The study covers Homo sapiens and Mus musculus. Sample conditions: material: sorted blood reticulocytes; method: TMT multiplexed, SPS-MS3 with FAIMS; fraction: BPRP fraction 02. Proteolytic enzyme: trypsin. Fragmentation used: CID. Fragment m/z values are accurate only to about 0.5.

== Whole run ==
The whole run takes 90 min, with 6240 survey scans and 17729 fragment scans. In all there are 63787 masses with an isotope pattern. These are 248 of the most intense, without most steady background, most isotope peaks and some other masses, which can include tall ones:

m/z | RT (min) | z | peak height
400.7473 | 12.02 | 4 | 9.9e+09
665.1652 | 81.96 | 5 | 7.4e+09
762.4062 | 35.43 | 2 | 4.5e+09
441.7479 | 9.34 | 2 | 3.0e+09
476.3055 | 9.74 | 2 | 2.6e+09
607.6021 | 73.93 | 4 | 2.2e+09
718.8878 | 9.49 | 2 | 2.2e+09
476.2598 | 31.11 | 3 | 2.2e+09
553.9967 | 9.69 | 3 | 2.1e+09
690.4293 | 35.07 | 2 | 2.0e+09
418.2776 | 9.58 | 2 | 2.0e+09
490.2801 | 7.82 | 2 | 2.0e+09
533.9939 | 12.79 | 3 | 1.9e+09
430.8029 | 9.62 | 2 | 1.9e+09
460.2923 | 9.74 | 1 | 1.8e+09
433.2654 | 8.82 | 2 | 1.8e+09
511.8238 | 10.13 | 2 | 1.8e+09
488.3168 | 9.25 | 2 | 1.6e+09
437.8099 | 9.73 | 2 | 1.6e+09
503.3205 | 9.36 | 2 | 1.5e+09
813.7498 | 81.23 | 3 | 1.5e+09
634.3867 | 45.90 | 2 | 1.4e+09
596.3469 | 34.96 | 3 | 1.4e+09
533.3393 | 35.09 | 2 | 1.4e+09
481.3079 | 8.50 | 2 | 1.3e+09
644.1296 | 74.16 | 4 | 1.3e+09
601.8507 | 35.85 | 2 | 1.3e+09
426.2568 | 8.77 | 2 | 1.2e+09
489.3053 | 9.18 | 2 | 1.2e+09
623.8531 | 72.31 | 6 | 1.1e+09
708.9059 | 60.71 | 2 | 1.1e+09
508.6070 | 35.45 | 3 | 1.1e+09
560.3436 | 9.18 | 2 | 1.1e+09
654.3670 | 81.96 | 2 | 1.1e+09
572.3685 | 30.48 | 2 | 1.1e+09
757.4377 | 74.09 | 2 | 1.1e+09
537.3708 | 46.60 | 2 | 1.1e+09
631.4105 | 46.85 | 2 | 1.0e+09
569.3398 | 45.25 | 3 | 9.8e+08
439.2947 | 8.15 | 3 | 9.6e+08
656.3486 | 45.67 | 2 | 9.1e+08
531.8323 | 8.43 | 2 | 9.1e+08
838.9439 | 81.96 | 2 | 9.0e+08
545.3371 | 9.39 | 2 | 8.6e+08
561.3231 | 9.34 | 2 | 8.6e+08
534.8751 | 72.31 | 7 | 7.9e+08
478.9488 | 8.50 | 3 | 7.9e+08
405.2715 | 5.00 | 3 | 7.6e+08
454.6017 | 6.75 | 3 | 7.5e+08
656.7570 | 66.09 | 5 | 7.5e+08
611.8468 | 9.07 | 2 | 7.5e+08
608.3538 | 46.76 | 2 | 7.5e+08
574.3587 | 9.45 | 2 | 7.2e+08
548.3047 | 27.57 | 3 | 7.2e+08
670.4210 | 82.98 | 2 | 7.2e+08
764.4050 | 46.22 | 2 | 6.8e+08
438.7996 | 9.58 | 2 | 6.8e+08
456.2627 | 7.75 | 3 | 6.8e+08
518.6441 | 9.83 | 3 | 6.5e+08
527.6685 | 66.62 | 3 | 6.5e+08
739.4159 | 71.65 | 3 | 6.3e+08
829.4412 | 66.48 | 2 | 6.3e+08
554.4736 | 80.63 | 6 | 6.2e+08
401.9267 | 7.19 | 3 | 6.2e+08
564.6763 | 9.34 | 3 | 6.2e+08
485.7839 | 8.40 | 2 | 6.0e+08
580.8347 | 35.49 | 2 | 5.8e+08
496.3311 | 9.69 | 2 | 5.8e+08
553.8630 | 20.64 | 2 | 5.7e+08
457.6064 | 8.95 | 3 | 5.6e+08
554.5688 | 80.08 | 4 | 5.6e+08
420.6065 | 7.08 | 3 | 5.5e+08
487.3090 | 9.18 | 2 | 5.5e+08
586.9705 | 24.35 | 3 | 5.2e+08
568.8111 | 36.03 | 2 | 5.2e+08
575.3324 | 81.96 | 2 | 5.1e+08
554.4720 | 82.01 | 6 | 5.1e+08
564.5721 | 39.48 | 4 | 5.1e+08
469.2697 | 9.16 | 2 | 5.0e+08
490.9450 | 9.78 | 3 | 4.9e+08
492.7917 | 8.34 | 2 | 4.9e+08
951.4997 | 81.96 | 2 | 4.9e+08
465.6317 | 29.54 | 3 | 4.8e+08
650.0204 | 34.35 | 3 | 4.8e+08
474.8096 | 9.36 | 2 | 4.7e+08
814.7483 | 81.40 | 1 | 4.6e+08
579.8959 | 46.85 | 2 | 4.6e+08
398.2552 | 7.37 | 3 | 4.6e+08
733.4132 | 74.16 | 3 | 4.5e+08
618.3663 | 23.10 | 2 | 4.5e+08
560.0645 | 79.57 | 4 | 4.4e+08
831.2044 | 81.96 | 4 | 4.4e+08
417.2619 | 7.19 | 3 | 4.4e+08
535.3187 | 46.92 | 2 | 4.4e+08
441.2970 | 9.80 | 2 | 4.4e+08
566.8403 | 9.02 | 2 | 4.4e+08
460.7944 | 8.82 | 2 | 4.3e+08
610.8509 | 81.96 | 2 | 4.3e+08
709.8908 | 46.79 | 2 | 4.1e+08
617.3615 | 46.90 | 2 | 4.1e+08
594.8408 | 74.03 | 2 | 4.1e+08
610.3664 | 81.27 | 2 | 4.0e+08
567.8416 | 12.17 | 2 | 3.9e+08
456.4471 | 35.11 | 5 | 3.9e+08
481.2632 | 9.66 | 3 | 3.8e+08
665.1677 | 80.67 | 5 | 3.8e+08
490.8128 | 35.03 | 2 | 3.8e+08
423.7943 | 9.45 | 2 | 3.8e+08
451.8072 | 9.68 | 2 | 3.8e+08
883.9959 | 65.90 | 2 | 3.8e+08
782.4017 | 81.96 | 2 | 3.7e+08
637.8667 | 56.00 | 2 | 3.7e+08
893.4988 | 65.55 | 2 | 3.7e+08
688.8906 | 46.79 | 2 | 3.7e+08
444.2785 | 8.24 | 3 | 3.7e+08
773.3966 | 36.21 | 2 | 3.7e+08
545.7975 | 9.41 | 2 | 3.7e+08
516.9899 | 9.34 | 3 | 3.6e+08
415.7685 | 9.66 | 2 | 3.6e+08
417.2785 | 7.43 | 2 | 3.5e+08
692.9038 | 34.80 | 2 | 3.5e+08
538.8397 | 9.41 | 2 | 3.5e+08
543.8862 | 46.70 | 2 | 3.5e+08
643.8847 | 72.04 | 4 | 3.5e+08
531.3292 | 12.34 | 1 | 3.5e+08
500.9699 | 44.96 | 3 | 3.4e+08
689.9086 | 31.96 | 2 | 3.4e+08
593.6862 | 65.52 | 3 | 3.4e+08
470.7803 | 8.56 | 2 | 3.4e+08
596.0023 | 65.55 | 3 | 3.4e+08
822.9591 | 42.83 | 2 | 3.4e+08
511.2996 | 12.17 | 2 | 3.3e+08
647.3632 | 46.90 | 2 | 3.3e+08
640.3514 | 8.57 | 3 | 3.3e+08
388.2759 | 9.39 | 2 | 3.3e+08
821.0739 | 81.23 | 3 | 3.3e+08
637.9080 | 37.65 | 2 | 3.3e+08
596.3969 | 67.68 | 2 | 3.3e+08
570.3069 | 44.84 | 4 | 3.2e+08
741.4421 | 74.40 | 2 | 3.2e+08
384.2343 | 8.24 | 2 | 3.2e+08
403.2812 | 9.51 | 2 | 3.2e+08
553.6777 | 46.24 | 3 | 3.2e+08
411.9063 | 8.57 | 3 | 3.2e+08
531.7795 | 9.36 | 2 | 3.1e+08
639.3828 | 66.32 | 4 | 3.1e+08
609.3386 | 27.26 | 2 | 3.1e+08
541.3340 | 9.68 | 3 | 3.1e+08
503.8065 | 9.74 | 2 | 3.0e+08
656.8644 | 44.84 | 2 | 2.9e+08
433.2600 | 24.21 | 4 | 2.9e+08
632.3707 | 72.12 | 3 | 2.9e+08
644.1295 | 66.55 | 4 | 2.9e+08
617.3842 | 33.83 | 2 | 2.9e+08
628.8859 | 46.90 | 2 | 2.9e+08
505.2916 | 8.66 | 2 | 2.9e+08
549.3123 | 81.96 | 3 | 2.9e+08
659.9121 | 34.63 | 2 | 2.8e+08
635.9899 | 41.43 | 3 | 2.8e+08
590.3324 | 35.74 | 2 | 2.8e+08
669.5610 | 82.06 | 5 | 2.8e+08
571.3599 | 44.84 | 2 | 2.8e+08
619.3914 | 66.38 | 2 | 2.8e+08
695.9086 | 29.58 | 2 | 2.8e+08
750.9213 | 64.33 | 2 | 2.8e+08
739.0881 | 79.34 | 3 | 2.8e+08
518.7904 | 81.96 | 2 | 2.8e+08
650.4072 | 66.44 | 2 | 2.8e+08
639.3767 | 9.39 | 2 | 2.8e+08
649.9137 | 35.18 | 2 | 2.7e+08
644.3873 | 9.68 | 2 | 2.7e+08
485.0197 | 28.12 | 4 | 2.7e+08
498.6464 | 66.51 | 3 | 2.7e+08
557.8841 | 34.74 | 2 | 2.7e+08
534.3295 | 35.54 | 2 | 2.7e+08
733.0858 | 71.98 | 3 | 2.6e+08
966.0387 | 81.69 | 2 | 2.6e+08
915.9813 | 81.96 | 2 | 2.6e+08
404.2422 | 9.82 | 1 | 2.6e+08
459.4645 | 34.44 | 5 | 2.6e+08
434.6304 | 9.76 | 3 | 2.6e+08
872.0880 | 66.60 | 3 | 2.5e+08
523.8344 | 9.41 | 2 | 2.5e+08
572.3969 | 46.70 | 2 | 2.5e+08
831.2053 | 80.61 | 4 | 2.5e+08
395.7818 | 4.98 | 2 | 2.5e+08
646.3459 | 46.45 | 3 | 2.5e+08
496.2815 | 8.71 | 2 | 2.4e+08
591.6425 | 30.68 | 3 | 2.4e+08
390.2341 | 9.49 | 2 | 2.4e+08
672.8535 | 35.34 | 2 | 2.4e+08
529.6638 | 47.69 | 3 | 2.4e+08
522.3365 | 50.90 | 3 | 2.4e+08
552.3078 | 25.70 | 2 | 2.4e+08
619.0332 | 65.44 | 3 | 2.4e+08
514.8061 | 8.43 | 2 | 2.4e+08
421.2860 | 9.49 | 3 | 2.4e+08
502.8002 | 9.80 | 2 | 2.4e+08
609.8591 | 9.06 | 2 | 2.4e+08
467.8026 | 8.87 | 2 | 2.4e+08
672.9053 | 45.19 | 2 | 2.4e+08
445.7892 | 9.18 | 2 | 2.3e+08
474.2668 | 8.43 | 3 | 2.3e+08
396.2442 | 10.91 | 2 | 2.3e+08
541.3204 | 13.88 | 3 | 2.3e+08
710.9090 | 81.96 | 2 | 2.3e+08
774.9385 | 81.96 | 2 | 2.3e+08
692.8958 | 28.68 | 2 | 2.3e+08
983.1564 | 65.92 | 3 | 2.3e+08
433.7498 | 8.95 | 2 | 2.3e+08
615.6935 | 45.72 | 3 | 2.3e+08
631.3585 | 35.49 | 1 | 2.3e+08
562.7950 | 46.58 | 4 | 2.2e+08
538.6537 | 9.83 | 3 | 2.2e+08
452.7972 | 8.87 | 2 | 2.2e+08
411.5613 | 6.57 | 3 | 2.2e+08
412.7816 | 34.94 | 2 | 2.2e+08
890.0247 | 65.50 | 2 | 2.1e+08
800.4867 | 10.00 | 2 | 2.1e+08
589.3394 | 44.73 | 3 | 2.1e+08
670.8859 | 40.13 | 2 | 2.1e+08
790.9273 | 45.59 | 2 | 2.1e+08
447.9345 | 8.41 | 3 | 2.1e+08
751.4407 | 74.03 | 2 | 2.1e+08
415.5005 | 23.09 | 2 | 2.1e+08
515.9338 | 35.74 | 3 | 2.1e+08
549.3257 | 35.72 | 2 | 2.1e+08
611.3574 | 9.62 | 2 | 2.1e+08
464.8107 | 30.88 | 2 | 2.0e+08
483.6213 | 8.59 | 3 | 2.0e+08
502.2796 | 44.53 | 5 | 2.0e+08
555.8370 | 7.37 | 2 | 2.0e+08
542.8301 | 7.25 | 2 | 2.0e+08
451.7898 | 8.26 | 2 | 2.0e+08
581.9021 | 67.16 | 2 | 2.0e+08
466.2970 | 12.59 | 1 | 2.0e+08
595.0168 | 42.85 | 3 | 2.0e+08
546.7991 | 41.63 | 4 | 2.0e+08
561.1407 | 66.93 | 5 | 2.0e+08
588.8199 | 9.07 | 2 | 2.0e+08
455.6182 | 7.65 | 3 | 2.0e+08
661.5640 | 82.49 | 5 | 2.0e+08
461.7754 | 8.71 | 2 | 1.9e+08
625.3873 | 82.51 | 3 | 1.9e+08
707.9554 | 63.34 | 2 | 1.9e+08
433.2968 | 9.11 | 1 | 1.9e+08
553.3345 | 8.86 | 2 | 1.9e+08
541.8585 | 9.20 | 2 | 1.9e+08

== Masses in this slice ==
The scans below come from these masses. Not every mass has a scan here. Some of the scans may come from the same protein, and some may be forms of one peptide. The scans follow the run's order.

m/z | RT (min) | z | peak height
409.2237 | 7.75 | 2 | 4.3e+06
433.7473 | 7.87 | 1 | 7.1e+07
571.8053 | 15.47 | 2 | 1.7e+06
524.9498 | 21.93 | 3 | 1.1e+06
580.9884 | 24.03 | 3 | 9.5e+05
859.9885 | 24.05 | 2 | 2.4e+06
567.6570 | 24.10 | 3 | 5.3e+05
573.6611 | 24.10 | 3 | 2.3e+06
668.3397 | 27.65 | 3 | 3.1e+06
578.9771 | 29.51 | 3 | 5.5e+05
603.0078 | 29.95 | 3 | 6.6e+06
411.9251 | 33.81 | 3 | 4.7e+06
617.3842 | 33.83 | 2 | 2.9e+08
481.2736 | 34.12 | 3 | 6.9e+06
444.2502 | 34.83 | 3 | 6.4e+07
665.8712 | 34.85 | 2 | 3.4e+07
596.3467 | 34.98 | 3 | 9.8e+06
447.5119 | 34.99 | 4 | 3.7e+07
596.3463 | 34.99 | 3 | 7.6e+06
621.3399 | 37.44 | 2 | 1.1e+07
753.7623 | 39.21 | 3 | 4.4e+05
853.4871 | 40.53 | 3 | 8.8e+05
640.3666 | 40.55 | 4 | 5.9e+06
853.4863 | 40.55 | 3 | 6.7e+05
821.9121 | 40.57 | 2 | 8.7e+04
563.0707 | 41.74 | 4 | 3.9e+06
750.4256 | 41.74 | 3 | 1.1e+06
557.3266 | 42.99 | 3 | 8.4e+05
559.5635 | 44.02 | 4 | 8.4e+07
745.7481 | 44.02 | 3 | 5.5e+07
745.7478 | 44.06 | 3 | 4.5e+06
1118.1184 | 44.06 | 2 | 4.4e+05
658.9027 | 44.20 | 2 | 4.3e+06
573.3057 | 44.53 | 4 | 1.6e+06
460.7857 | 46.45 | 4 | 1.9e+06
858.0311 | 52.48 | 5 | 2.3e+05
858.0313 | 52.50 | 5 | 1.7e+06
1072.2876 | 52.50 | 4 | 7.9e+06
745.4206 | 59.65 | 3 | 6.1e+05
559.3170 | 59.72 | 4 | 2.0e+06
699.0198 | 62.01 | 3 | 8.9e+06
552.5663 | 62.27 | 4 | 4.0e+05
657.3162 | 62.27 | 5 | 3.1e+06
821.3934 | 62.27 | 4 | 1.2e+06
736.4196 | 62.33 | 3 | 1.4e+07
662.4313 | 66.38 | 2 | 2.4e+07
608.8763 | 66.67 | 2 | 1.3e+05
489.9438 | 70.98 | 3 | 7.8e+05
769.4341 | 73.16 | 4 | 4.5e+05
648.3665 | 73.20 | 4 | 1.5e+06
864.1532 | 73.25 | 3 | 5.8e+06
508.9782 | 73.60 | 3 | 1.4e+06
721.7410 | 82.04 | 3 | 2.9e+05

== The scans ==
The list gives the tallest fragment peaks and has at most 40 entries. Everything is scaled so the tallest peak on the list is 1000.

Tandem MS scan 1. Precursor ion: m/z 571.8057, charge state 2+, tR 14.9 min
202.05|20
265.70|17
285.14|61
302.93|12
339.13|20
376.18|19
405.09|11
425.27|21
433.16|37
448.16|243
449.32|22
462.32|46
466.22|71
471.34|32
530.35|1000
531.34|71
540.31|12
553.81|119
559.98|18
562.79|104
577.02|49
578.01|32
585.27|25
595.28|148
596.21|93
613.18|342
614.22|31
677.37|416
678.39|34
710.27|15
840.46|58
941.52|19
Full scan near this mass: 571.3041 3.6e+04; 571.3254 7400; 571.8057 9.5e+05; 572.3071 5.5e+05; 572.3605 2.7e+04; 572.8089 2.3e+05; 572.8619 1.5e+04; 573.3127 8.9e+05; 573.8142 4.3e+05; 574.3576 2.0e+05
Rank 1: NSTYFPGK[TMT6plex], high, 99%
Annotated peaks: b2 at 202.05, b3-18 at 285.14, y1 at 376.18, y2 at 433.16, b4-18 at 448.16, b4-18 13C at 449.32, y6-18^2+ at 462.32, b4 at 466.22, y6^2+ at 471.34, y3 at 530.35, y3 13C at 531.34, prec-18^2+ at 562.79, a5 at 585.27, b5-18 at 595.28, b5 at 613.18, b5 13C at 614.22, y4 at 677.37, y4 13C at 678.39, b6 at 710.27, y5 at 840.46

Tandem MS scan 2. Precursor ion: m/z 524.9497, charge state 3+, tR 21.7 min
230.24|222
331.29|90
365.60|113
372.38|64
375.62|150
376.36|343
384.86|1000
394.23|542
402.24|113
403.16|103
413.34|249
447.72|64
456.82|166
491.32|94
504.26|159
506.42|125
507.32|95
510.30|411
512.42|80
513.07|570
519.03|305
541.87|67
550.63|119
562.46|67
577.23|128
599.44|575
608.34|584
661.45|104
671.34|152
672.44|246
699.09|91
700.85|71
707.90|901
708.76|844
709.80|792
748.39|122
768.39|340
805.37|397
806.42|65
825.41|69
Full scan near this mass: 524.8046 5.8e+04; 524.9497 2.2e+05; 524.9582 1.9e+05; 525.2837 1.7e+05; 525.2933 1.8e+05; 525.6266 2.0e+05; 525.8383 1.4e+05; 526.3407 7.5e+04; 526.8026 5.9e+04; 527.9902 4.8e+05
Rank 1: [TMT6plex]-QMATSGPPTAGGLR, high, 99%
Annotated peaks: b4^2+ at 331.29, y8^2+ at 384.86, y4 at 402.24, y9^2+ at 413.34, y10-18^2+ at 447.72, y10^2+ at 456.82, b8-18^2+ at 491.32, prec-18^3+ at 519.03, b9-18^2+ at 541.87, b9^2+ at 550.63, b10-18^2+ at 577.23, y13^2+ at 608.34, b4 at 661.45, y7 at 671.34, b5 at 748.39, y8 at 768.39, b6 at 805.37, b6 13C at 806.42, y9 at 825.41

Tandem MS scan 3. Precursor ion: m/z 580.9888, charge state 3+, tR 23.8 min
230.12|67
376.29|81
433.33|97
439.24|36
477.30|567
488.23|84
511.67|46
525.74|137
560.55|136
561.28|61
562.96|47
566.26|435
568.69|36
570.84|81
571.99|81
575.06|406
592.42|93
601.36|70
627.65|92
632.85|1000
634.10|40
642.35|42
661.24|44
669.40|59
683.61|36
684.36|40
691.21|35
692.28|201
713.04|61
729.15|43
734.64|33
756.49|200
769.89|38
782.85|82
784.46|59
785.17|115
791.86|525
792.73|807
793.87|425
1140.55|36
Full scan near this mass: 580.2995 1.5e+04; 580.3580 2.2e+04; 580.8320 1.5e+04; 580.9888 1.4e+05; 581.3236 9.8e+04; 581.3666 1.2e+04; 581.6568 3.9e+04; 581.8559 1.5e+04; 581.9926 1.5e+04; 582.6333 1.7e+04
Rank 1: no peptide assigned

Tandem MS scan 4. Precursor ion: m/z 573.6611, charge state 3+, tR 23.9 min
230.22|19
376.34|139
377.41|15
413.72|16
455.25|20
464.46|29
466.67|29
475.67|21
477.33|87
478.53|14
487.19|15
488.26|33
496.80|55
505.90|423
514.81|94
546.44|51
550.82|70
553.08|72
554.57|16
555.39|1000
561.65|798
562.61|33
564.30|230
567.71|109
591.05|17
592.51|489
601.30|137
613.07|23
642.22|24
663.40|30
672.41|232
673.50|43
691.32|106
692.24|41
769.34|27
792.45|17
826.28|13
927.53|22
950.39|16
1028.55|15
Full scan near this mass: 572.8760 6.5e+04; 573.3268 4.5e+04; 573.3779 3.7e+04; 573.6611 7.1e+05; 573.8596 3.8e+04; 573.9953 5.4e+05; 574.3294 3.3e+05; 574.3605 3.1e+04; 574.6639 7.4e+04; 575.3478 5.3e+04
Rank 1: [TMT6plex]-SGNIPAGTTVDTK[TMT6plex], high, 99%
Annotated peaks: y1 at 376.34, y1 13C at 377.41, b8^2+ at 464.46, y7-18^2+ at 466.67, y7^2+ at 475.67, y2 at 477.33, b3 at 488.26, b9-18^2+ at 505.90, b9^2+ at 514.81, y9-18^2+ at 550.82, b10-18^2+ at 555.39, b10^2+ at 564.30, prec-18^3+ at 567.71, y3 at 592.51, b4 at 601.30, b11-18^2+ at 613.07, b12-18^2+ at 663.40, b12^2+ at 672.41, y4 at 691.32, y4 13C at 692.24, b6 at 769.34, b8 at 927.53, b9 at 1028.55

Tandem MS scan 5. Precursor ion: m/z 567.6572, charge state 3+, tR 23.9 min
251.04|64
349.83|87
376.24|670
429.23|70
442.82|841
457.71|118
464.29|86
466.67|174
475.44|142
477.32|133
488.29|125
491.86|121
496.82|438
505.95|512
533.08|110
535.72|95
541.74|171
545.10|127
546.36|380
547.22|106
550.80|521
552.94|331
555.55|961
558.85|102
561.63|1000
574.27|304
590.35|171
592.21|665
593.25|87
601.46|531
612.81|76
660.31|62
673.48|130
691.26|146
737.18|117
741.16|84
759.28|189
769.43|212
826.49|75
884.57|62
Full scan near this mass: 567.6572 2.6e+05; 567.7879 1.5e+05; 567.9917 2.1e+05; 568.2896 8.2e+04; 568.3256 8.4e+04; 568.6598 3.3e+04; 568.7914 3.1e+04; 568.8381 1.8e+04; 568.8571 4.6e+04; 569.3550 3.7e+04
Compared with scan 4, this peptide measures about 18.01 Da lighter. Recurring here: that scan's b3, b4, b6, b8^2+, y1, y2 and y3. Shifted by that mass, divided by the ion's charge: scan 4's b9^2+ to 505.95, b10^2+ to 555.55, y7^2+ to 466.67.
Rank 1: [TMT6plex]-SGNIPAGTT[Dehydrated]VDTK[TMT6plex], medium, 70%; [TMT6plex]-SGNIPAGT[Dehydrated]TVDTK[TMT6plex], very low, 20%
Annotated peaks (first sequence): b5^2+ at 349.83, y1 at 376.24, y6-18^2+ at 429.23, y7-18^2+ at 457.71, b8^2+ at 464.29, y7^2+ at 466.67, y2 at 477.32, b3 at 488.29, b9-18^2+ at 496.82, b9^2+ at 505.95, b10-18^2+ at 546.36, y9^2+ at 550.80, b10^2+ at 555.55, prec-18^3+ at 561.63, y3 at 592.21, y3 13C at 593.25, b4 at 601.46, b11^2+ at 612.81, y4-18 at 673.48, b6 at 769.43, b7 at 826.49

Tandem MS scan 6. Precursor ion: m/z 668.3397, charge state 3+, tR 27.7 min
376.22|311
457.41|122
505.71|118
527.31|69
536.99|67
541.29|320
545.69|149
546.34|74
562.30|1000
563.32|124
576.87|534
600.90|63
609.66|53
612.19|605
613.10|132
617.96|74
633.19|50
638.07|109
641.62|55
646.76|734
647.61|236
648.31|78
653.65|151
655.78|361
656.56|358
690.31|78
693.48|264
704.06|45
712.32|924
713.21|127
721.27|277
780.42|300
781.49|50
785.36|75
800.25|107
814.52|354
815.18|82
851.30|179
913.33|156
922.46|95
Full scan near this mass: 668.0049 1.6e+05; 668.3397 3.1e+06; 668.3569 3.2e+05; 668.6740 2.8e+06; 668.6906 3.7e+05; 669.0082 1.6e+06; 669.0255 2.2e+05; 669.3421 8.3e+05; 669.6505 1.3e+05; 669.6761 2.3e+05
Rank 1: [TMT6plex]-EHSSDQPAAASMWK[TMT6plex], high, 99%
Annotated peaks: y1 at 376.22, b6^2+ at 457.41, b7^2+ at 505.71, b8^2+ at 541.29, y8^2+ at 545.69, y2 at 562.30, y2 13C at 563.32, b9^2+ at 576.87, y9-18^2+ at 600.90, y9^2+ at 609.66, b10^2+ at 612.19, b11-18^2+ at 646.76, b11^2+ at 655.78, y3 at 693.48, b12-18^2+ at 712.32, b12^2+ at 721.27, y4 at 780.42, y4 13C at 781.49, b5 at 785.36, b13^2+ at 814.52, y5 at 851.30, b6 at 913.33, y6 at 922.46

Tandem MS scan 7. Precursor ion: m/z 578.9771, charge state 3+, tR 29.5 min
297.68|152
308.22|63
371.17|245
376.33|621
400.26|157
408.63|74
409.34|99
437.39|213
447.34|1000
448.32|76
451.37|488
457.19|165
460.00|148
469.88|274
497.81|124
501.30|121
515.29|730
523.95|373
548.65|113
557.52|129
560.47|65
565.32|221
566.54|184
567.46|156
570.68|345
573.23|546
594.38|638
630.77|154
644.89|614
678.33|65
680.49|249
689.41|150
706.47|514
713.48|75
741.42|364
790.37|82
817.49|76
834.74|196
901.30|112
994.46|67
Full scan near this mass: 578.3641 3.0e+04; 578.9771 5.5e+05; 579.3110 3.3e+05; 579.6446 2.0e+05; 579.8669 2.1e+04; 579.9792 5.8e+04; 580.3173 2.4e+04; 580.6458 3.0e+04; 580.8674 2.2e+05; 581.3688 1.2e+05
Rank 1: [TMT6plex]-GIGHFC[Carbamidomethyl]QQMAK[TMT6plex], high, 99%
Annotated peaks: b4^2+ at 297.68, b5^2+ at 371.17, y1 at 376.33, b2 at 400.26, y2 at 447.34, y2 13C at 448.32, b6^2+ at 451.37, b3 at 457.19, y6^2+ at 497.81, b7^2+ at 515.29, y3-18 at 560.47, prec-18^3+ at 573.23, b4 at 594.38, b9^2+ at 644.89, b10^2+ at 680.49, y4-17 at 689.41, y4 at 706.47, a5 at 713.48, b5 at 741.42, y5-17 at 817.49, y6 at 994.46

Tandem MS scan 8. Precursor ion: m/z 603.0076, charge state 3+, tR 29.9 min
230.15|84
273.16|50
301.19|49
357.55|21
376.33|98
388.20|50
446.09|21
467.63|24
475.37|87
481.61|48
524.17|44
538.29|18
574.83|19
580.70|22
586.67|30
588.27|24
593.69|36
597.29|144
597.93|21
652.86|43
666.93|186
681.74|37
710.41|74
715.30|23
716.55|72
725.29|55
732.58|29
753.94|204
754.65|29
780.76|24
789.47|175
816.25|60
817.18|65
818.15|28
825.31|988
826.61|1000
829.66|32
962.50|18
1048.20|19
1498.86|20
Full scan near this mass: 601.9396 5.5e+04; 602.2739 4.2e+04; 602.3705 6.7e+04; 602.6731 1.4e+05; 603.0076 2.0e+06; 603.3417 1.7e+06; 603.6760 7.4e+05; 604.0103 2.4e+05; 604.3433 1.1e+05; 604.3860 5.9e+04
Rank 1: not identified

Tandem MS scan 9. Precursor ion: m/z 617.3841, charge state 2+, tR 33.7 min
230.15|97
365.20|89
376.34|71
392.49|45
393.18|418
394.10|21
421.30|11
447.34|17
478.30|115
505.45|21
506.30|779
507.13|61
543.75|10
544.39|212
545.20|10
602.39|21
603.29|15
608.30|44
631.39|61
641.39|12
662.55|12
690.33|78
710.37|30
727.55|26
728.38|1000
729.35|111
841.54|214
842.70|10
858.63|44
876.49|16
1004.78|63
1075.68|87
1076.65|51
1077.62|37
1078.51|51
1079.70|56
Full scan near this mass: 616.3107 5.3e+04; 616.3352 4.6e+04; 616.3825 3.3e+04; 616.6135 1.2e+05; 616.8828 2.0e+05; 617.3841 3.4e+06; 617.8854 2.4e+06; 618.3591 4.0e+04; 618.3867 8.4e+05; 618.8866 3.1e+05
Rank 1: [TMT6plex]-YLPSPAK[TMT6plex], high, 99%
Annotated peaks: a1 at 365.20, y1 at 376.34, b1 at 393.18, b1 13C at 394.10, y2 at 447.34, a2 at 478.30, b2 at 506.30, b2 13C at 507.13, y3 at 544.39, y3 13C at 545.20, prec-18^2+ at 608.30, y4 at 631.39, b4 at 690.33, y5-18 at 710.37, y5 at 728.38, y5 13C at 729.35, y6 at 841.54, y6 13C at 842.70, b6 at 858.63

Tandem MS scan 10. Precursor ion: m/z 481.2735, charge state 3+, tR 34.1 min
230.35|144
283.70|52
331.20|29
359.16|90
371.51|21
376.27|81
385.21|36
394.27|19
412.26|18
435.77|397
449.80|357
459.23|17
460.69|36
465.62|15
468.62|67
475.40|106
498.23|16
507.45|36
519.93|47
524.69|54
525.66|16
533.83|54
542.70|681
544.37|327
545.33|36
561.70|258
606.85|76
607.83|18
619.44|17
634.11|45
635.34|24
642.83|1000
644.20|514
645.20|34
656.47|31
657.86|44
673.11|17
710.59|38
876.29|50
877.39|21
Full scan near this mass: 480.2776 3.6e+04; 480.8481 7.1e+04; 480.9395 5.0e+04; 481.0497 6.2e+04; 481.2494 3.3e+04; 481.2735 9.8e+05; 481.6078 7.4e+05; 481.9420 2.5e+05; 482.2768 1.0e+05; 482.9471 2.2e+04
Rank 1: [TMT6plex]-EFIQEPAK[TMT6plex] with a sodium ion in place of a proton (+21.982 Da); the site is not settled, fairly high, 90%
Annotated peaks: a1 at 331.20, b1 at 359.16, y1 at 376.27, b5^2+ at 449.80, y6^2+ at 468.62, prec-18^3+ at 475.40, y7^2+ at 542.70, y3 at 544.37, y3 13C at 545.33

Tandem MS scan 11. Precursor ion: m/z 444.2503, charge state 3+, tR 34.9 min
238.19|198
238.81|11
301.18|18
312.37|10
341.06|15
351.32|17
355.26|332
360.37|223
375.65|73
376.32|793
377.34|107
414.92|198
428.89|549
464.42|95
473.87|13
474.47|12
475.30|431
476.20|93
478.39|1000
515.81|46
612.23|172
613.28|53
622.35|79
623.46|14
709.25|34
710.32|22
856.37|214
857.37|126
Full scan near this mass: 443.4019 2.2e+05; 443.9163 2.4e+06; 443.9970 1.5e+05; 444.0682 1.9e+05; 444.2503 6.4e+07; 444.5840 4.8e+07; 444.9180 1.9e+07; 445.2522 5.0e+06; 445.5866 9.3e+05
Rank 1: YHPDVPFVK[TMT6plex], high, 99%
Annotated peaks: y2^2+ at 238.19, b6^2+ at 355.26, y4^2+ at 360.37, y1 at 376.32, y1 13C at 377.34, b7^2+ at 428.89, y2 at 475.30, y2 13C at 476.20, b8^2+ at 478.39, y7^2+ at 515.81, b5 at 612.23, b5 13C at 613.28, y3 at 622.35, y3 13C at 623.46, b6 at 709.25, b7 at 856.37, b7 13C at 857.37

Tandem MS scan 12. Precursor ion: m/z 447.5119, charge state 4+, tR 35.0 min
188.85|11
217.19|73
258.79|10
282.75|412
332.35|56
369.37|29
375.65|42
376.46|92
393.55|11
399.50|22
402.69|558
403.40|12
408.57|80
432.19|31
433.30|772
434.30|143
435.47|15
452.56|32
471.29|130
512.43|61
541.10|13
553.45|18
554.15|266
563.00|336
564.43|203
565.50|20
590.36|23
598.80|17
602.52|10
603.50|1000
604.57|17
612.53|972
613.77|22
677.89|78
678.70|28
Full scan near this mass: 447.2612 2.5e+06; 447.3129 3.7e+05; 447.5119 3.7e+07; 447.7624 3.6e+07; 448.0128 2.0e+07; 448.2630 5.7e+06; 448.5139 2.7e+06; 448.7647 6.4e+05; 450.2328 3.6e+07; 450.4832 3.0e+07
Rank 1: [TMT6plex]-SVTHANALTVMGK[TMT6plex], fairly high, 90%
Annotated peaks: y2^2+ at 217.19, y3^2+ at 282.75, y4^2+ at 332.35, y1 at 376.46, y2 at 433.30, y2 13C at 434.30, b8^2+ at 512.43, b9-18^2+ at 554.15, b9^2+ at 563.00, y3 at 564.43, y3 13C at 565.50, b10-18^2+ at 603.50, b10^2+ at 612.53

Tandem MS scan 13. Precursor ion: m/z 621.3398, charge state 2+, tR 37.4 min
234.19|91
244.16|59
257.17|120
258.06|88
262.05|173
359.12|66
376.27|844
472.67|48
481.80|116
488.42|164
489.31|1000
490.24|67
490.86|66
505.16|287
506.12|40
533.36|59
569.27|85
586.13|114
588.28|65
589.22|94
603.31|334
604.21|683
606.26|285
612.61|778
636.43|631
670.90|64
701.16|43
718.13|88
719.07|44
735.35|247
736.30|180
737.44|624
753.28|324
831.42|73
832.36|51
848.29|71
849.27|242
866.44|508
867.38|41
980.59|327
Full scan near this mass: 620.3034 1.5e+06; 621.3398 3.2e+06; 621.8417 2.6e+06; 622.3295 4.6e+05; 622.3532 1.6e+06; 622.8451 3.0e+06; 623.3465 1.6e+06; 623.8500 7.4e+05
Rank 1: NFNETFLK[TMT6plex], high, 99%
Annotated peaks: a2 at 234.19, b2-18 at 244.16, b2 at 262.05, b3-17 at 359.12, y1 at 376.27, y6-18^2+ at 481.80, y2 at 489.31, y2 13C at 490.24, y6^2+ at 490.86, b4 at 505.16, b4 13C at 506.12, b5-18 at 588.28, b5-17 at 589.22, b5 at 606.26, prec-18^2+ at 612.61, y3 at 636.43, b6-18 at 735.35, y4 at 737.44, b6 at 753.28, b7-18 at 848.29, b7-17 at 849.27, y5 at 866.44, y5 13C at 867.38, y6 at 980.59

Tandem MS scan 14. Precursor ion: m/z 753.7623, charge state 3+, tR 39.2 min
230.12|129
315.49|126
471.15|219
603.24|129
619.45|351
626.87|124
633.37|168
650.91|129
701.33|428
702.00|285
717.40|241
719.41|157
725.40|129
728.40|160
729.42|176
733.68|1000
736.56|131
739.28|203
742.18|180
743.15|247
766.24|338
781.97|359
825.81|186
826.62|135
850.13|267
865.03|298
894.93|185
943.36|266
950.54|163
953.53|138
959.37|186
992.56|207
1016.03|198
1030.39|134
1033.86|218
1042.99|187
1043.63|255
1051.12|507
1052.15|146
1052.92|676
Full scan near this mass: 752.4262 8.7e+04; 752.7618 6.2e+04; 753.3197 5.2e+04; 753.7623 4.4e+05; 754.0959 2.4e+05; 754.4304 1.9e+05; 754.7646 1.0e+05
Rank 1: [TMT6plex]-IQPEEK[TMT6plex]PVEVSPAVTR + a sodium ion in place of a proton (+21.982 Da) (site open), fairly high, 90%
Annotated peaks: b8^2+ at 701.33, y7 at 729.42, b9^2+ at 766.24, y12^2+ at 781.97, b11-18^2+ at 850.13, y14^2+ at 894.93, b13^2+ at 943.36, y15^2+ at 959.37, b14^2+ at 992.56, b15^2+ at 1042.99

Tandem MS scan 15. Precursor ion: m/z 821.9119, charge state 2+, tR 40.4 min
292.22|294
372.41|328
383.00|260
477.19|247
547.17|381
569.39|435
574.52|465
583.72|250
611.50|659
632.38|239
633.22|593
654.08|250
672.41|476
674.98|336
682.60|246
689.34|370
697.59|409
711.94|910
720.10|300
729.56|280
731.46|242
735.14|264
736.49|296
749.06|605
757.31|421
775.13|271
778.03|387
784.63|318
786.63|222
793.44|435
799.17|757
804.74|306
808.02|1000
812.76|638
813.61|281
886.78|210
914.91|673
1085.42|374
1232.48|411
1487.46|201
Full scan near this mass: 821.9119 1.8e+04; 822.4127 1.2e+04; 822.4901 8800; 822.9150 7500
Rank 1: no reliable match

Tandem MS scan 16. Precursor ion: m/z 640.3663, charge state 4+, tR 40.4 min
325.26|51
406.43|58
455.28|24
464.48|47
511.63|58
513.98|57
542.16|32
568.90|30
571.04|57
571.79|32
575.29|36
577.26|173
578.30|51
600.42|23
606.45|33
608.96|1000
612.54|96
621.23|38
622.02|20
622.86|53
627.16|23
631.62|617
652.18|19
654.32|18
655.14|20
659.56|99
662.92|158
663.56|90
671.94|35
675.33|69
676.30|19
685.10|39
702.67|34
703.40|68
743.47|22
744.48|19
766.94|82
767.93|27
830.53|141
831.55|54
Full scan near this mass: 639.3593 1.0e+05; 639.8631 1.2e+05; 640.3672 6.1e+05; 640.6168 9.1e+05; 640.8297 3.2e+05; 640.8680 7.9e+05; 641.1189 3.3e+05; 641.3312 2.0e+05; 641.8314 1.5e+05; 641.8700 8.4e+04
Rank 1: [TMT6plex]-PFTPASPVQSTPSK[TMT6plex]PSDK[TMT6plex], high, 99%
Annotated peaks: b3 at 575.29, y12^3+ at 577.26, y7^2+ at 608.96, b10-18^2+ at 612.54, y8^2+ at 659.56, b11-18^2+ at 662.92, b11^2+ at 671.94, y4 at 675.33, y4 13C at 676.30, b5 at 743.47, y10^2+ at 766.94, b6 at 830.53, b6 13C at 831.55

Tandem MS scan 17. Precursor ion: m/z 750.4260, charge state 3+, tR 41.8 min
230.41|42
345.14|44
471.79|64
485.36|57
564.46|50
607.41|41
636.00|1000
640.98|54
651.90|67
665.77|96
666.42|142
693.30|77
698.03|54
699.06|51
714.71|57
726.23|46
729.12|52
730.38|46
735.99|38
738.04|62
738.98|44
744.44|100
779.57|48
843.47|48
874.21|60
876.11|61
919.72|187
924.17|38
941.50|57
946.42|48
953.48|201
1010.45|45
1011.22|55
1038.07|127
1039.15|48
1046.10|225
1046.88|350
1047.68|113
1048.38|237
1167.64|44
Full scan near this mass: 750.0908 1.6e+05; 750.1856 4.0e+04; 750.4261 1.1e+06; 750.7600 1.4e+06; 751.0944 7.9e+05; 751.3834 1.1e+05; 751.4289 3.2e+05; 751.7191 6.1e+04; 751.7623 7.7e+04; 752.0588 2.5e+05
Rank 1: [TMT6plex]-DGK[TMT6plex]PLLPEPEETSK[TMT6plex] with a sodium ion in place of a proton (+21.982 Da); the site is not settled, fairly high, 90%
Annotated peaks: b1 at 345.14, b5^2+ at 485.36, y3 at 564.46, y13^3+ at 636.00, y9^2+ at 640.98, b8^2+ at 665.77, y4 at 693.30, b9^2+ at 714.71, prec-18^3+ at 744.44, b11^2+ at 843.47, y6 at 919.72, y13^2+ at 953.48, y8 at 1167.64

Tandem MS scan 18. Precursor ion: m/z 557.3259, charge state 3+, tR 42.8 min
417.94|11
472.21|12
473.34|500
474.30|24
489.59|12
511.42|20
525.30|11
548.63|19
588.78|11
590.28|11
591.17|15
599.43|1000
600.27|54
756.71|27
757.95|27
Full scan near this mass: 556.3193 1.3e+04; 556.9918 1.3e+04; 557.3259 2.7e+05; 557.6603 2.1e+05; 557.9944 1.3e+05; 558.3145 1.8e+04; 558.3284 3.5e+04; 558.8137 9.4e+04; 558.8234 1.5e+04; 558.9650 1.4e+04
Rank 1: unknown

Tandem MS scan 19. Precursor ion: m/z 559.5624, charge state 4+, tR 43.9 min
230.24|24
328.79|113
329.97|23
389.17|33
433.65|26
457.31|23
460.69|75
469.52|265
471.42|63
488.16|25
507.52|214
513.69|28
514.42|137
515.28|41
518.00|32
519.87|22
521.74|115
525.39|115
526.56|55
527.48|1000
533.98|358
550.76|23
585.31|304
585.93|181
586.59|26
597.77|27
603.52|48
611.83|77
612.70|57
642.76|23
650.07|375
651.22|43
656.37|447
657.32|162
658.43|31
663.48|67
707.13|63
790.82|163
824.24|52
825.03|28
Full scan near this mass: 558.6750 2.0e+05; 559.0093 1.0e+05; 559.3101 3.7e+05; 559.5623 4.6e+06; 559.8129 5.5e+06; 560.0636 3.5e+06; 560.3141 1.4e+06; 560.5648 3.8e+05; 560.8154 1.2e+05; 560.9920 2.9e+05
Rank 1: SHAEDLGNLEGVK[TMT6plex]PAVLTR, fairly high, 90%
Annotated peaks: y6^2+ at 328.79, y3 at 389.17, b9^2+ at 469.52, y7^2+ at 507.52, b13^3+ at 527.48, b10^2+ at 533.98, y9^2+ at 585.31, b12^2+ at 611.83, y10^2+ at 650.07, y6 at 656.37, y6 13C at 657.32, b13^2+ at 790.82, b8 at 824.24

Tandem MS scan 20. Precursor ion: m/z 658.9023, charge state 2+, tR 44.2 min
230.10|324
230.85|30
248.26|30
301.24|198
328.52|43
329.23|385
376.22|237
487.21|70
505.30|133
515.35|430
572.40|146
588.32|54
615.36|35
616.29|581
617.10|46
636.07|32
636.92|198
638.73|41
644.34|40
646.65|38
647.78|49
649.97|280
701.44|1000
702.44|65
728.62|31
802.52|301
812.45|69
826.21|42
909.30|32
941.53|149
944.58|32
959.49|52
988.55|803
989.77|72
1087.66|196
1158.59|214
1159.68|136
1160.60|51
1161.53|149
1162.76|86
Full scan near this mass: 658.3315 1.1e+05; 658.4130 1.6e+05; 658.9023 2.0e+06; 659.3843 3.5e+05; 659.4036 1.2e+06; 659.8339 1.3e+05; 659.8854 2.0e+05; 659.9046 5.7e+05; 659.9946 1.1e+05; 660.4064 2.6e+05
Rank 1: [TMT6plex]-VWTPVEK[TMT6plex], fairly high, 95%
Annotated peaks: a1 at 301.24, b1 at 329.23, y1 at 376.22, y2 at 505.30, b2 at 515.35, a3 at 588.32, b3 at 616.29, b3 13C at 617.10, prec-18^2+ at 649.97, y4 at 701.44, y4 13C at 702.44, y5 at 802.52, b5 at 812.45, b6 at 941.53, y6 at 988.55

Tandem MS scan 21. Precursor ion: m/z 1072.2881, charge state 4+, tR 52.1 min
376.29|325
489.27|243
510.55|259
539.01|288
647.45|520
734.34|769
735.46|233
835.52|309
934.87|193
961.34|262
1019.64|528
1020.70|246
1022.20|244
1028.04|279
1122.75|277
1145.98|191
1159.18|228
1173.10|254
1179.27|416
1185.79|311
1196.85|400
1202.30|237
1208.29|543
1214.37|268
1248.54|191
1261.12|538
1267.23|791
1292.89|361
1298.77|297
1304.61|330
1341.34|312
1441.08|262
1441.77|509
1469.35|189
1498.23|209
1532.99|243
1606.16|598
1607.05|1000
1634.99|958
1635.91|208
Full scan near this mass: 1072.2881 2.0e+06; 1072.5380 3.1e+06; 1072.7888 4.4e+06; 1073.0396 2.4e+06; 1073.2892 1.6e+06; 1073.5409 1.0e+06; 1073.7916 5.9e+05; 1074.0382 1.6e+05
Rank 1: [TMT6plex]-SGGASEPLLPHQPSLETQLYC[Carbamidomethyl]GQAEGGSEGPSTSGTLK[TMT6plex], fairly high, 90%
Annotated peaks: y1 at 376.29, y2 at 489.27, y8^2+ at 510.55, y9^2+ at 539.01, y4 at 647.45, y5 at 734.34, y5 13C at 735.46, y6 at 835.52, y8 at 1019.64, y8 13C at 1020.70, b20-18^2+ at 1159.18, b21^2+ at 1248.54, b25^2+ at 1441.08, b26^2+ at 1469.35, b29^2+ at 1606.16

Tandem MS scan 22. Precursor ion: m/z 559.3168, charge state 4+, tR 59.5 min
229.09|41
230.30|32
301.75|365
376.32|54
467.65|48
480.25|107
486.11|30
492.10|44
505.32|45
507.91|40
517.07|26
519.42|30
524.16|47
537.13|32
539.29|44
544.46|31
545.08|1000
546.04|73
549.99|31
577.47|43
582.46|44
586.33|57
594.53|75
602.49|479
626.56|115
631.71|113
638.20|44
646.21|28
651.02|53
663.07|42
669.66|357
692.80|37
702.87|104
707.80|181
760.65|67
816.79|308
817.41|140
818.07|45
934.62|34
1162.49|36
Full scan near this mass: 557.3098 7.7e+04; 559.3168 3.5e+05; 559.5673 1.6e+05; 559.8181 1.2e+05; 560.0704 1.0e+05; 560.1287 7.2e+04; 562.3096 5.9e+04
Rank 1: IDIYHYELDIK[TMT6plex]PEK[TMT6plex], high, 99%
Annotated peaks: b2 at 229.09, y3^2+ at 301.75, y1 at 376.32, y4^2+ at 480.25, y5^2+ at 537.13, b11^3+ at 545.08, y6^2+ at 594.53, y3 at 602.49, y11^3+ at 631.71, y7^2+ at 651.02, y12^3+ at 669.66, y13^3+ at 707.80, b11^2+ at 816.79, b7 at 934.62, b9 at 1162.49

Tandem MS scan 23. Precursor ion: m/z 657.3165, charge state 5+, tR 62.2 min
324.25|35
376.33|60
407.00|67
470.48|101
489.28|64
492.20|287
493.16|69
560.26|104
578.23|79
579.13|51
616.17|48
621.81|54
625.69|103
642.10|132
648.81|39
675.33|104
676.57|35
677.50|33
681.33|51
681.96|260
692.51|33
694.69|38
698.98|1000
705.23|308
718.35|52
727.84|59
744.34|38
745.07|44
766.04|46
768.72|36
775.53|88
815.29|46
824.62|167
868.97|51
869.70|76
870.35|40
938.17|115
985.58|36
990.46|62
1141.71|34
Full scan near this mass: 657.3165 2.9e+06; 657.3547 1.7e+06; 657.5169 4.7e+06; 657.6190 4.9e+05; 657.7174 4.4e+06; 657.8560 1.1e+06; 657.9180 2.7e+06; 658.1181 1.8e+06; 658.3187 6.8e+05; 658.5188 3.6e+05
Rank 1: [TMT6plex]-FDPEANSDDAC[Carbamidomethyl]TYHPGVPVFHDALK[TMT6plex] plus a sodium ion in place of a proton (+21.982 Da), site not determined, fairly high, 90%
Annotated peaks: y1 at 376.33, y2 at 489.28, b2 at 492.20, b2 13C at 493.16, y3 at 560.26, y8^2+ at 578.23, y4 at 675.33, y11^2+ at 705.23, b4 at 718.35, b14^2+ at 938.17, y15^2+ at 985.58, b7 at 990.46

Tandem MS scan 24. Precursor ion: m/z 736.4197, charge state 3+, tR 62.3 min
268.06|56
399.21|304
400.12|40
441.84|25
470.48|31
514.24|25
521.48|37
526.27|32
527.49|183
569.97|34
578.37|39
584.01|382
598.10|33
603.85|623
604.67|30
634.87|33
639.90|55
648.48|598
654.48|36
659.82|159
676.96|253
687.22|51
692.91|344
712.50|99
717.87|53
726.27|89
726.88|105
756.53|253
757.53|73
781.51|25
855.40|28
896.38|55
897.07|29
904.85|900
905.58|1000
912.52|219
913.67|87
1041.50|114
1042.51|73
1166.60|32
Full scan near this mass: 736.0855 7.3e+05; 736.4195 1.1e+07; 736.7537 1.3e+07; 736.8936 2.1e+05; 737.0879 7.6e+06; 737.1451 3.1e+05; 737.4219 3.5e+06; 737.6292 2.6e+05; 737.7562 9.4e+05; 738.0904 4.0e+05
Rank 1: [TMT6plex]-SHAEDLGNLEGVK[TMT6plex]PAVL, high, 99%
Annotated peaks: y4 at 399.21, y4 13C at 400.12, b6^2+ at 441.84, b7^2+ at 470.48, y8^2+ at 521.48, b8^2+ at 527.49, b9^2+ at 584.01, b13^3+ at 603.85, y10^2+ at 634.87, b10^2+ at 648.48, b15^3+ at 659.82, b11^2+ at 676.96, b16^3+ at 692.91, b12^2+ at 726.27, y5 at 756.53, y5 13C at 757.53, y6 at 855.40, b13^2+ at 904.85, y7 at 912.52, y7 13C at 913.67, y8 at 1041.50, y8 13C at 1042.51, b9 at 1166.60

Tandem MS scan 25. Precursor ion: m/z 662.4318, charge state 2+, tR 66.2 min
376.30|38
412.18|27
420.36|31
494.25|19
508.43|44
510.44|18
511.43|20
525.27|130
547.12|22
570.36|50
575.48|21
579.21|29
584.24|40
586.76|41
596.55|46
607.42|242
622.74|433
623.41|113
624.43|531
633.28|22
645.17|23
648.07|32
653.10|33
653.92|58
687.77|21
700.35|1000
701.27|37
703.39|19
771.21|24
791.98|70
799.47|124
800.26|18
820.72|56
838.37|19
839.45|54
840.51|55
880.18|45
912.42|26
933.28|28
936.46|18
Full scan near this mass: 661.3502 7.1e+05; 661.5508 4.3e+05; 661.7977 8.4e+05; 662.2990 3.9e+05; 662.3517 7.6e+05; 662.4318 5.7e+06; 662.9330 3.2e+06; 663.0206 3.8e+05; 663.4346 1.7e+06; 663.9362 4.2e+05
Rank 1: ALLNLVPVQK[TMT6plex], high, 99%
Annotated peaks: y1 at 376.30, b4 at 412.18, b5 at 525.27, y8^2+ at 570.36, b6-17 at 607.42, b6 at 624.43, y4 at 700.35, y4 13C at 701.27, b7-18 at 703.39, y5 at 799.47

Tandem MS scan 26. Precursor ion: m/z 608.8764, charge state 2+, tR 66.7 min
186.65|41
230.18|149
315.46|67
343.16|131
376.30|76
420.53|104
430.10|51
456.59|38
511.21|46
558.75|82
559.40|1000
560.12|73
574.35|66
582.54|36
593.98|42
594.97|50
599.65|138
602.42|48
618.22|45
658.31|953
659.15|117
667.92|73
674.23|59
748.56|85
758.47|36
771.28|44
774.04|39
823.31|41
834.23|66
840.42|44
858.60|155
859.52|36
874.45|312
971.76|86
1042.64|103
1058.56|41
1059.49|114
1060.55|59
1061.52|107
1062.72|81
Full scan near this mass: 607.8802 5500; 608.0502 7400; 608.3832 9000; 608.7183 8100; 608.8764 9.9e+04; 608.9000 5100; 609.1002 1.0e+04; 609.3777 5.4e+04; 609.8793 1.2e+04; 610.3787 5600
Rank 1: [TMT6plex]-ISLDLSLAR, high, 99%
Annotated peaks: b1 at 343.16, b2 at 430.10, y5 at 559.40, prec-18^2+ at 599.65, b4 at 658.31, b4 13C at 659.15, y6 at 674.23, b5 at 771.28, b6-18 at 840.42, b6 at 858.60, b6 13C at 859.52, y8 at 874.45, b7 at 971.76, b8 at 1042.64

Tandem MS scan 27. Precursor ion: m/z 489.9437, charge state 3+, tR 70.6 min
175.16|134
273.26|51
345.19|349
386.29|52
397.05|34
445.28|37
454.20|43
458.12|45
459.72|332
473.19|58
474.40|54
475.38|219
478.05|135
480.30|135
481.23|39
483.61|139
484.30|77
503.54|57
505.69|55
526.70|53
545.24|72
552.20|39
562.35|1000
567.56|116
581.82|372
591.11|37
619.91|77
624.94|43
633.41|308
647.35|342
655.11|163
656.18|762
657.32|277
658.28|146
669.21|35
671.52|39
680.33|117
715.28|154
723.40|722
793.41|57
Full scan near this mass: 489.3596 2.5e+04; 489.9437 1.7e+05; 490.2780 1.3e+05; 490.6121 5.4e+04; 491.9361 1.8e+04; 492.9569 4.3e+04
Rank 1: unassigned

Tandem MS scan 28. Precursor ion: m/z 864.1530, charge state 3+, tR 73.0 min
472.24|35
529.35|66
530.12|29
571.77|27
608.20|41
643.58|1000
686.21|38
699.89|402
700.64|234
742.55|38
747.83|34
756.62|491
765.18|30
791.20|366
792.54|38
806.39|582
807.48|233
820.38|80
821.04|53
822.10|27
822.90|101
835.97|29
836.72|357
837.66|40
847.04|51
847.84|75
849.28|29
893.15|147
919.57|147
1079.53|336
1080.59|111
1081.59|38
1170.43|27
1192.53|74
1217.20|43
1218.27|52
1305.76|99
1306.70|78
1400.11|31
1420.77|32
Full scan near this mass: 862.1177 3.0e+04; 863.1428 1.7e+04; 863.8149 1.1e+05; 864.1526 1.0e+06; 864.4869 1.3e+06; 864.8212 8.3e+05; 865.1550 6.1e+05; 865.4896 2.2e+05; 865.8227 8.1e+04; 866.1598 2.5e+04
Rank 1: [TMT6plex]-VK[TMT6plex]QENLDLIC[Carbamidomethyl]IPTSFQAR, high, 99%
Annotated peaks: b4^2+ at 472.24, b5^2+ at 529.35, y5 at 608.20, b7^2+ at 643.58, b8^2+ at 699.89, b9^2+ at 756.62, y7 at 806.39, y7 13C at 807.48, b10^2+ at 836.72, b11^2+ at 893.15, y8 at 919.57, y9 at 1079.53, y9 13C at 1080.59, y10 at 1192.53, y11 at 1305.76, y11 13C at 1306.70, y12 at 1420.77

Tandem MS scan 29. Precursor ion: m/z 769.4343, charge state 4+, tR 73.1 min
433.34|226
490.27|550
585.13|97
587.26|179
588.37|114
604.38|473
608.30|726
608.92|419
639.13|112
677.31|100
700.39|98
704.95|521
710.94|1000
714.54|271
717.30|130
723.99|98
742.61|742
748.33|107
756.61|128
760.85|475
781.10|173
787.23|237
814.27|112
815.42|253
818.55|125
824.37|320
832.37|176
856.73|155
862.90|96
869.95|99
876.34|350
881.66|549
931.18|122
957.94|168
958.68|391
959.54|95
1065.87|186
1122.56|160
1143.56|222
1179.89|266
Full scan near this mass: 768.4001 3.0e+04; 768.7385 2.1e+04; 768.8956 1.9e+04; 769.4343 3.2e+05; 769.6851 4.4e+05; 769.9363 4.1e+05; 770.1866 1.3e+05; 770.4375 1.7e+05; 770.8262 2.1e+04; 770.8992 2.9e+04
Rank 1: [TMT6plex]-YLPSPAK[TMT6plex]PDPNLYNTLDLNGGK[TMT6plex], high, 99%
Annotated peaks: y2 at 433.34, y3 at 490.27, y4-17 at 587.26, y4 at 604.38, b7^2+ at 608.30, y5-17 at 700.39, b9^2+ at 714.54, y5 at 717.30, b5 at 787.23, y6-17 or y13-18^2+ at 815.42, y13^2+ at 824.37, y6 at 832.37, b12^2+ at 876.34, b13^2+ at 957.94, b15^2+ at 1065.87, b16^2+ at 1122.56, y9-17 at 1143.56, b17^2+ at 1179.89

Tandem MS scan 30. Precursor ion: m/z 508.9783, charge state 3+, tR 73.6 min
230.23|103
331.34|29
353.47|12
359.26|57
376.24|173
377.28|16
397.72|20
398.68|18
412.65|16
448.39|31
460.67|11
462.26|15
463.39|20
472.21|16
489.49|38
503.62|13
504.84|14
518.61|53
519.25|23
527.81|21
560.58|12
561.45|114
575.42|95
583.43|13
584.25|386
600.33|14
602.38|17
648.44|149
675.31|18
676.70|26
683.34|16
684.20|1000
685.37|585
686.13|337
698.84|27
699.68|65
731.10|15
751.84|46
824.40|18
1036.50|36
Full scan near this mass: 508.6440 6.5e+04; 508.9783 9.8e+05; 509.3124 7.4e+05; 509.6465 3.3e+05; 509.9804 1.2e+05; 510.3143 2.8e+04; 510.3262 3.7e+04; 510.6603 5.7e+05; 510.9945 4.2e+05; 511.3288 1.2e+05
Rank 1: unidentified

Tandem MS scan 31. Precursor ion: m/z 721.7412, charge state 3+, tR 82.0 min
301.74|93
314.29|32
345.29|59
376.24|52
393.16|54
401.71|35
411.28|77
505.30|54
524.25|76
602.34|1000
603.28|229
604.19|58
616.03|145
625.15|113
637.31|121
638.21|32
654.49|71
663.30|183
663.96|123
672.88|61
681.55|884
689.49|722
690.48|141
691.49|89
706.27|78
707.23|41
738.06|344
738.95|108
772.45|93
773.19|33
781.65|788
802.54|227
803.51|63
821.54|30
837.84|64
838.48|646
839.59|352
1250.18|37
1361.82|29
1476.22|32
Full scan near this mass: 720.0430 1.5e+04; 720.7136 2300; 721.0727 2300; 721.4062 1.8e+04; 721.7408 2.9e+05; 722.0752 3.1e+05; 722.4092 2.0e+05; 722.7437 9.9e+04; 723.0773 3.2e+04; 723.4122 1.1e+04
Rank 1: [TMT6plex]-FNLSFPPSEIISPEK[TMT6plex], high, 99%
Annotated peaks: y3^2+ at 301.74, y4^2+ at 345.29, y1 at 376.24, y5^2+ at 401.71, y2 at 505.30, y3 at 602.34, y3 13C at 603.28, b9-18^2+ at 616.03, b9^2+ at 625.15, y10-18^2+ at 654.49, y10^2+ at 663.30, b10^2+ at 681.55, y4 at 689.49, y4 13C at 690.48, b11^2+ at 738.06, b12-18^2+ at 772.45, b12^2+ at 781.65, y5 at 802.54, y5 13C at 803.51, b5 at 838.48, b5 13C at 839.59, b10 at 1361.82

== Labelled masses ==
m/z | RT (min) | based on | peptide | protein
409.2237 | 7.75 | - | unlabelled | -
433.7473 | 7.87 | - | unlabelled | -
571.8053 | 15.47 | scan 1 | NSTYFPGK[TMT6plex] | Slc4a1
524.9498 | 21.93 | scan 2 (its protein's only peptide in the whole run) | [TMT6plex]-QMATSGPPTAGGLR | Svip (rests on one peptide)
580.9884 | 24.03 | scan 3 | unlabelled | -
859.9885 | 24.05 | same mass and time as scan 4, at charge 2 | [TMT6plex]-SGNIPAGTTVDTK[TMT6plex] | Ago2
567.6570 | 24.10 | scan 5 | [TMT6plex]-SGNIPAGTT[Dehydrated]VDTK[TMT6plex] (site uncertain) | Ago2
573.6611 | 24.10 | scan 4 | [TMT6plex]-SGNIPAGTTVDTK[TMT6plex] | Ago2
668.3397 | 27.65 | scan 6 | [TMT6plex]-EHSSDQPAAASMWK[TMT6plex] | Maea
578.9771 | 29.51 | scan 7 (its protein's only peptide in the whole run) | [TMT6plex]-GIGHFC[Carbamidomethyl]QQMAK[TMT6plex] | Sdsl (rests on one peptide)
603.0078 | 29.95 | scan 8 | unlabelled | -
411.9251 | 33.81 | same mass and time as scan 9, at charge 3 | [TMT6plex]-YLPSPAK[TMT6plex] | Slc4a1
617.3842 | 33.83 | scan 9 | [TMT6plex]-YLPSPAK[TMT6plex] | Slc4a1
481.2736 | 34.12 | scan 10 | [TMT6plex]-EFIQEPAK[TMT6plex] with a sodium ion in place of a proton (+21.982 Da) (unlocalised) | Prmt5
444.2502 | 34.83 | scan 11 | YHPDVPFVK[TMT6plex] | Slc4a1
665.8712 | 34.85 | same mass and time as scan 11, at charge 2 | YHPDVPFVK[TMT6plex] | Slc4a1
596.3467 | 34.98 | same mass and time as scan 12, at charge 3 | [TMT6plex]-SVTHANALTVMGK[TMT6plex] | Slc4a1
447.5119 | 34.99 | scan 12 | [TMT6plex]-SVTHANALTVMGK[TMT6plex] | Slc4a1
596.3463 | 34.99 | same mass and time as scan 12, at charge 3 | [TMT6plex]-SVTHANALTVMGK[TMT6plex] | Slc4a1
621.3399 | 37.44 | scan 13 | NFNETFLK[TMT6plex] | Naa15
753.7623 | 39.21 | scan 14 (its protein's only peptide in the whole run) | [TMT6plex]-IQPEEK[TMT6plex]PVEVSPAVTR and a sodium ion in place of a proton (+21.982 Da), position not fixed by the fragments | Spart (rests on one peptide)
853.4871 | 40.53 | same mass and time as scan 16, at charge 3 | [TMT6plex]-PFTPASPVQSTPSK[TMT6plex]PSDK[TMT6plex] | Cast
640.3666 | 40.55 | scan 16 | [TMT6plex]-PFTPASPVQSTPSK[TMT6plex]PSDK[TMT6plex] | Cast
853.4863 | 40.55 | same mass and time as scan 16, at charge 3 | [TMT6plex]-PFTPASPVQSTPSK[TMT6plex]PSDK[TMT6plex] | Cast
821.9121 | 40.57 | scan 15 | unlabelled | -
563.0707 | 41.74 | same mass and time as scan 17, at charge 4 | [TMT6plex]-DGK[TMT6plex]PLLPEPEETSK[TMT6plex] with a sodium ion in place of a proton (+21.982 Da); the site is not settled | Cast
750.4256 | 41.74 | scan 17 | [TMT6plex]-DGK[TMT6plex]PLLPEPEETSK[TMT6plex] and a sodium ion in place of a proton (+21.982 Da), position not fixed by the fragments | Cast
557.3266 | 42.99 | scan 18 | unlabelled | -
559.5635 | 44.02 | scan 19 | SHAEDLGNLEGVK[TMT6plex]PAVLTR | Slc4a1
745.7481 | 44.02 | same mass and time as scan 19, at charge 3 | SHAEDLGNLEGVK[TMT6plex]PAVLTR | Slc4a1
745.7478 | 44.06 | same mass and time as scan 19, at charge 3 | SHAEDLGNLEGVK[TMT6plex]PAVLTR | Slc4a1
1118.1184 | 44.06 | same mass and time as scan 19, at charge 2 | SHAEDLGNLEGVK[TMT6plex]PAVLTR | Slc4a1
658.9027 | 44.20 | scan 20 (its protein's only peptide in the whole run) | [TMT6plex]-VWTPVEK[TMT6plex] | Fam53b (rests on one peptide)
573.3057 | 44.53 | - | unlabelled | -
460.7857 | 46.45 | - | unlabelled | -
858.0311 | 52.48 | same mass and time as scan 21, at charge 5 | [TMT6plex]-SGGASEPLLPHQPSLETQLYC[Carbamidomethyl]GQAEGGSEGPSTSGTLK[TMT6plex] | Slc4a1
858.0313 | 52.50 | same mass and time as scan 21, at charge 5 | [TMT6plex]-SGGASEPLLPHQPSLETQLYC[Carbamidomethyl]GQAEGGSEGPSTSGTLK[TMT6plex] | Slc4a1
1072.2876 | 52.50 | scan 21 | [TMT6plex]-SGGASEPLLPHQPSLETQLYC[Carbamidomethyl]GQAEGGSEGPSTSGTLK[TMT6plex] | Slc4a1
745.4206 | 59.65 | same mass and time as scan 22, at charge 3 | IDIYHYELDIK[TMT6plex]PEK[TMT6plex] | Ago2
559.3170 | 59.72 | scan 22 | IDIYHYELDIK[TMT6plex]PEK[TMT6plex] | Ago2
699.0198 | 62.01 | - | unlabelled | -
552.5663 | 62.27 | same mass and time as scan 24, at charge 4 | [TMT6plex]-SHAEDLGNLEGVK[TMT6plex]PAVL | Slc4a1
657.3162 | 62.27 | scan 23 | [TMT6plex]-FDPEANSDDAC[Carbamidomethyl]TYHPGVPVFHDALK[TMT6plex] + a sodium ion in place of a proton (+21.982 Da) (site open) | Chordc1
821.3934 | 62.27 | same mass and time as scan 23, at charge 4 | [TMT6plex]-FDPEANSDDAC[Carbamidomethyl]TYHPGVPVFHDALK[TMT6plex] and a sodium ion in place of a proton (+21.982 Da), position not fixed by the fragments | Chordc1
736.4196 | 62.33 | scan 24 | [TMT6plex]-SHAEDLGNLEGVK[TMT6plex]PAVL | Slc4a1
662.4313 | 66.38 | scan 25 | ALLNLVPVQK[TMT6plex] | Slc4a1
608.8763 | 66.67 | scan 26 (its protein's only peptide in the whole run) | [TMT6plex]-ISLDLSLAR | Hars2 (rests on one peptide)
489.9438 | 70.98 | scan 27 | unlabelled | -
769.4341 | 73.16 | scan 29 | [TMT6plex]-YLPSPAK[TMT6plex]PDPNLYNTLDLNGGK[TMT6plex] | Slc4a1
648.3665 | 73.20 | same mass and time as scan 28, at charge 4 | [TMT6plex]-VK[TMT6plex]QENLDLIC[Carbamidomethyl]IPTSFQAR | Rpia
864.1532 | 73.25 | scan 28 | [TMT6plex]-VK[TMT6plex]QENLDLIC[Carbamidomethyl]IPTSFQAR | Rpia
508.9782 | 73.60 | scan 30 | unlabelled | -
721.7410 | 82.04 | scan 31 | [TMT6plex]-FNLSFPPSEIISPEK[TMT6plex] | Upf2

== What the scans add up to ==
- Scans 1, 9, 11, 12, 19, 21, 24, 25 and 29: 9 peptides of Band 3 anion transport protein (Slc4a1, P04919). These scans cover residues 176-232, 344-353, 360-381, 611-618, 749-761 and 836-844 of its 929 residues.
- Scans 4, 5 and 22: 2 peptides of Protein argonaute-2 (Ago2, Q8CJG0). These scans cover residues 53-66 and 728-740 of its 860 residues.
- Scans 16 and 17: 2 peptides of Calpastatin (Cast, P51125). These scans cover residues 214-231 and 428-441 of its 788 residues.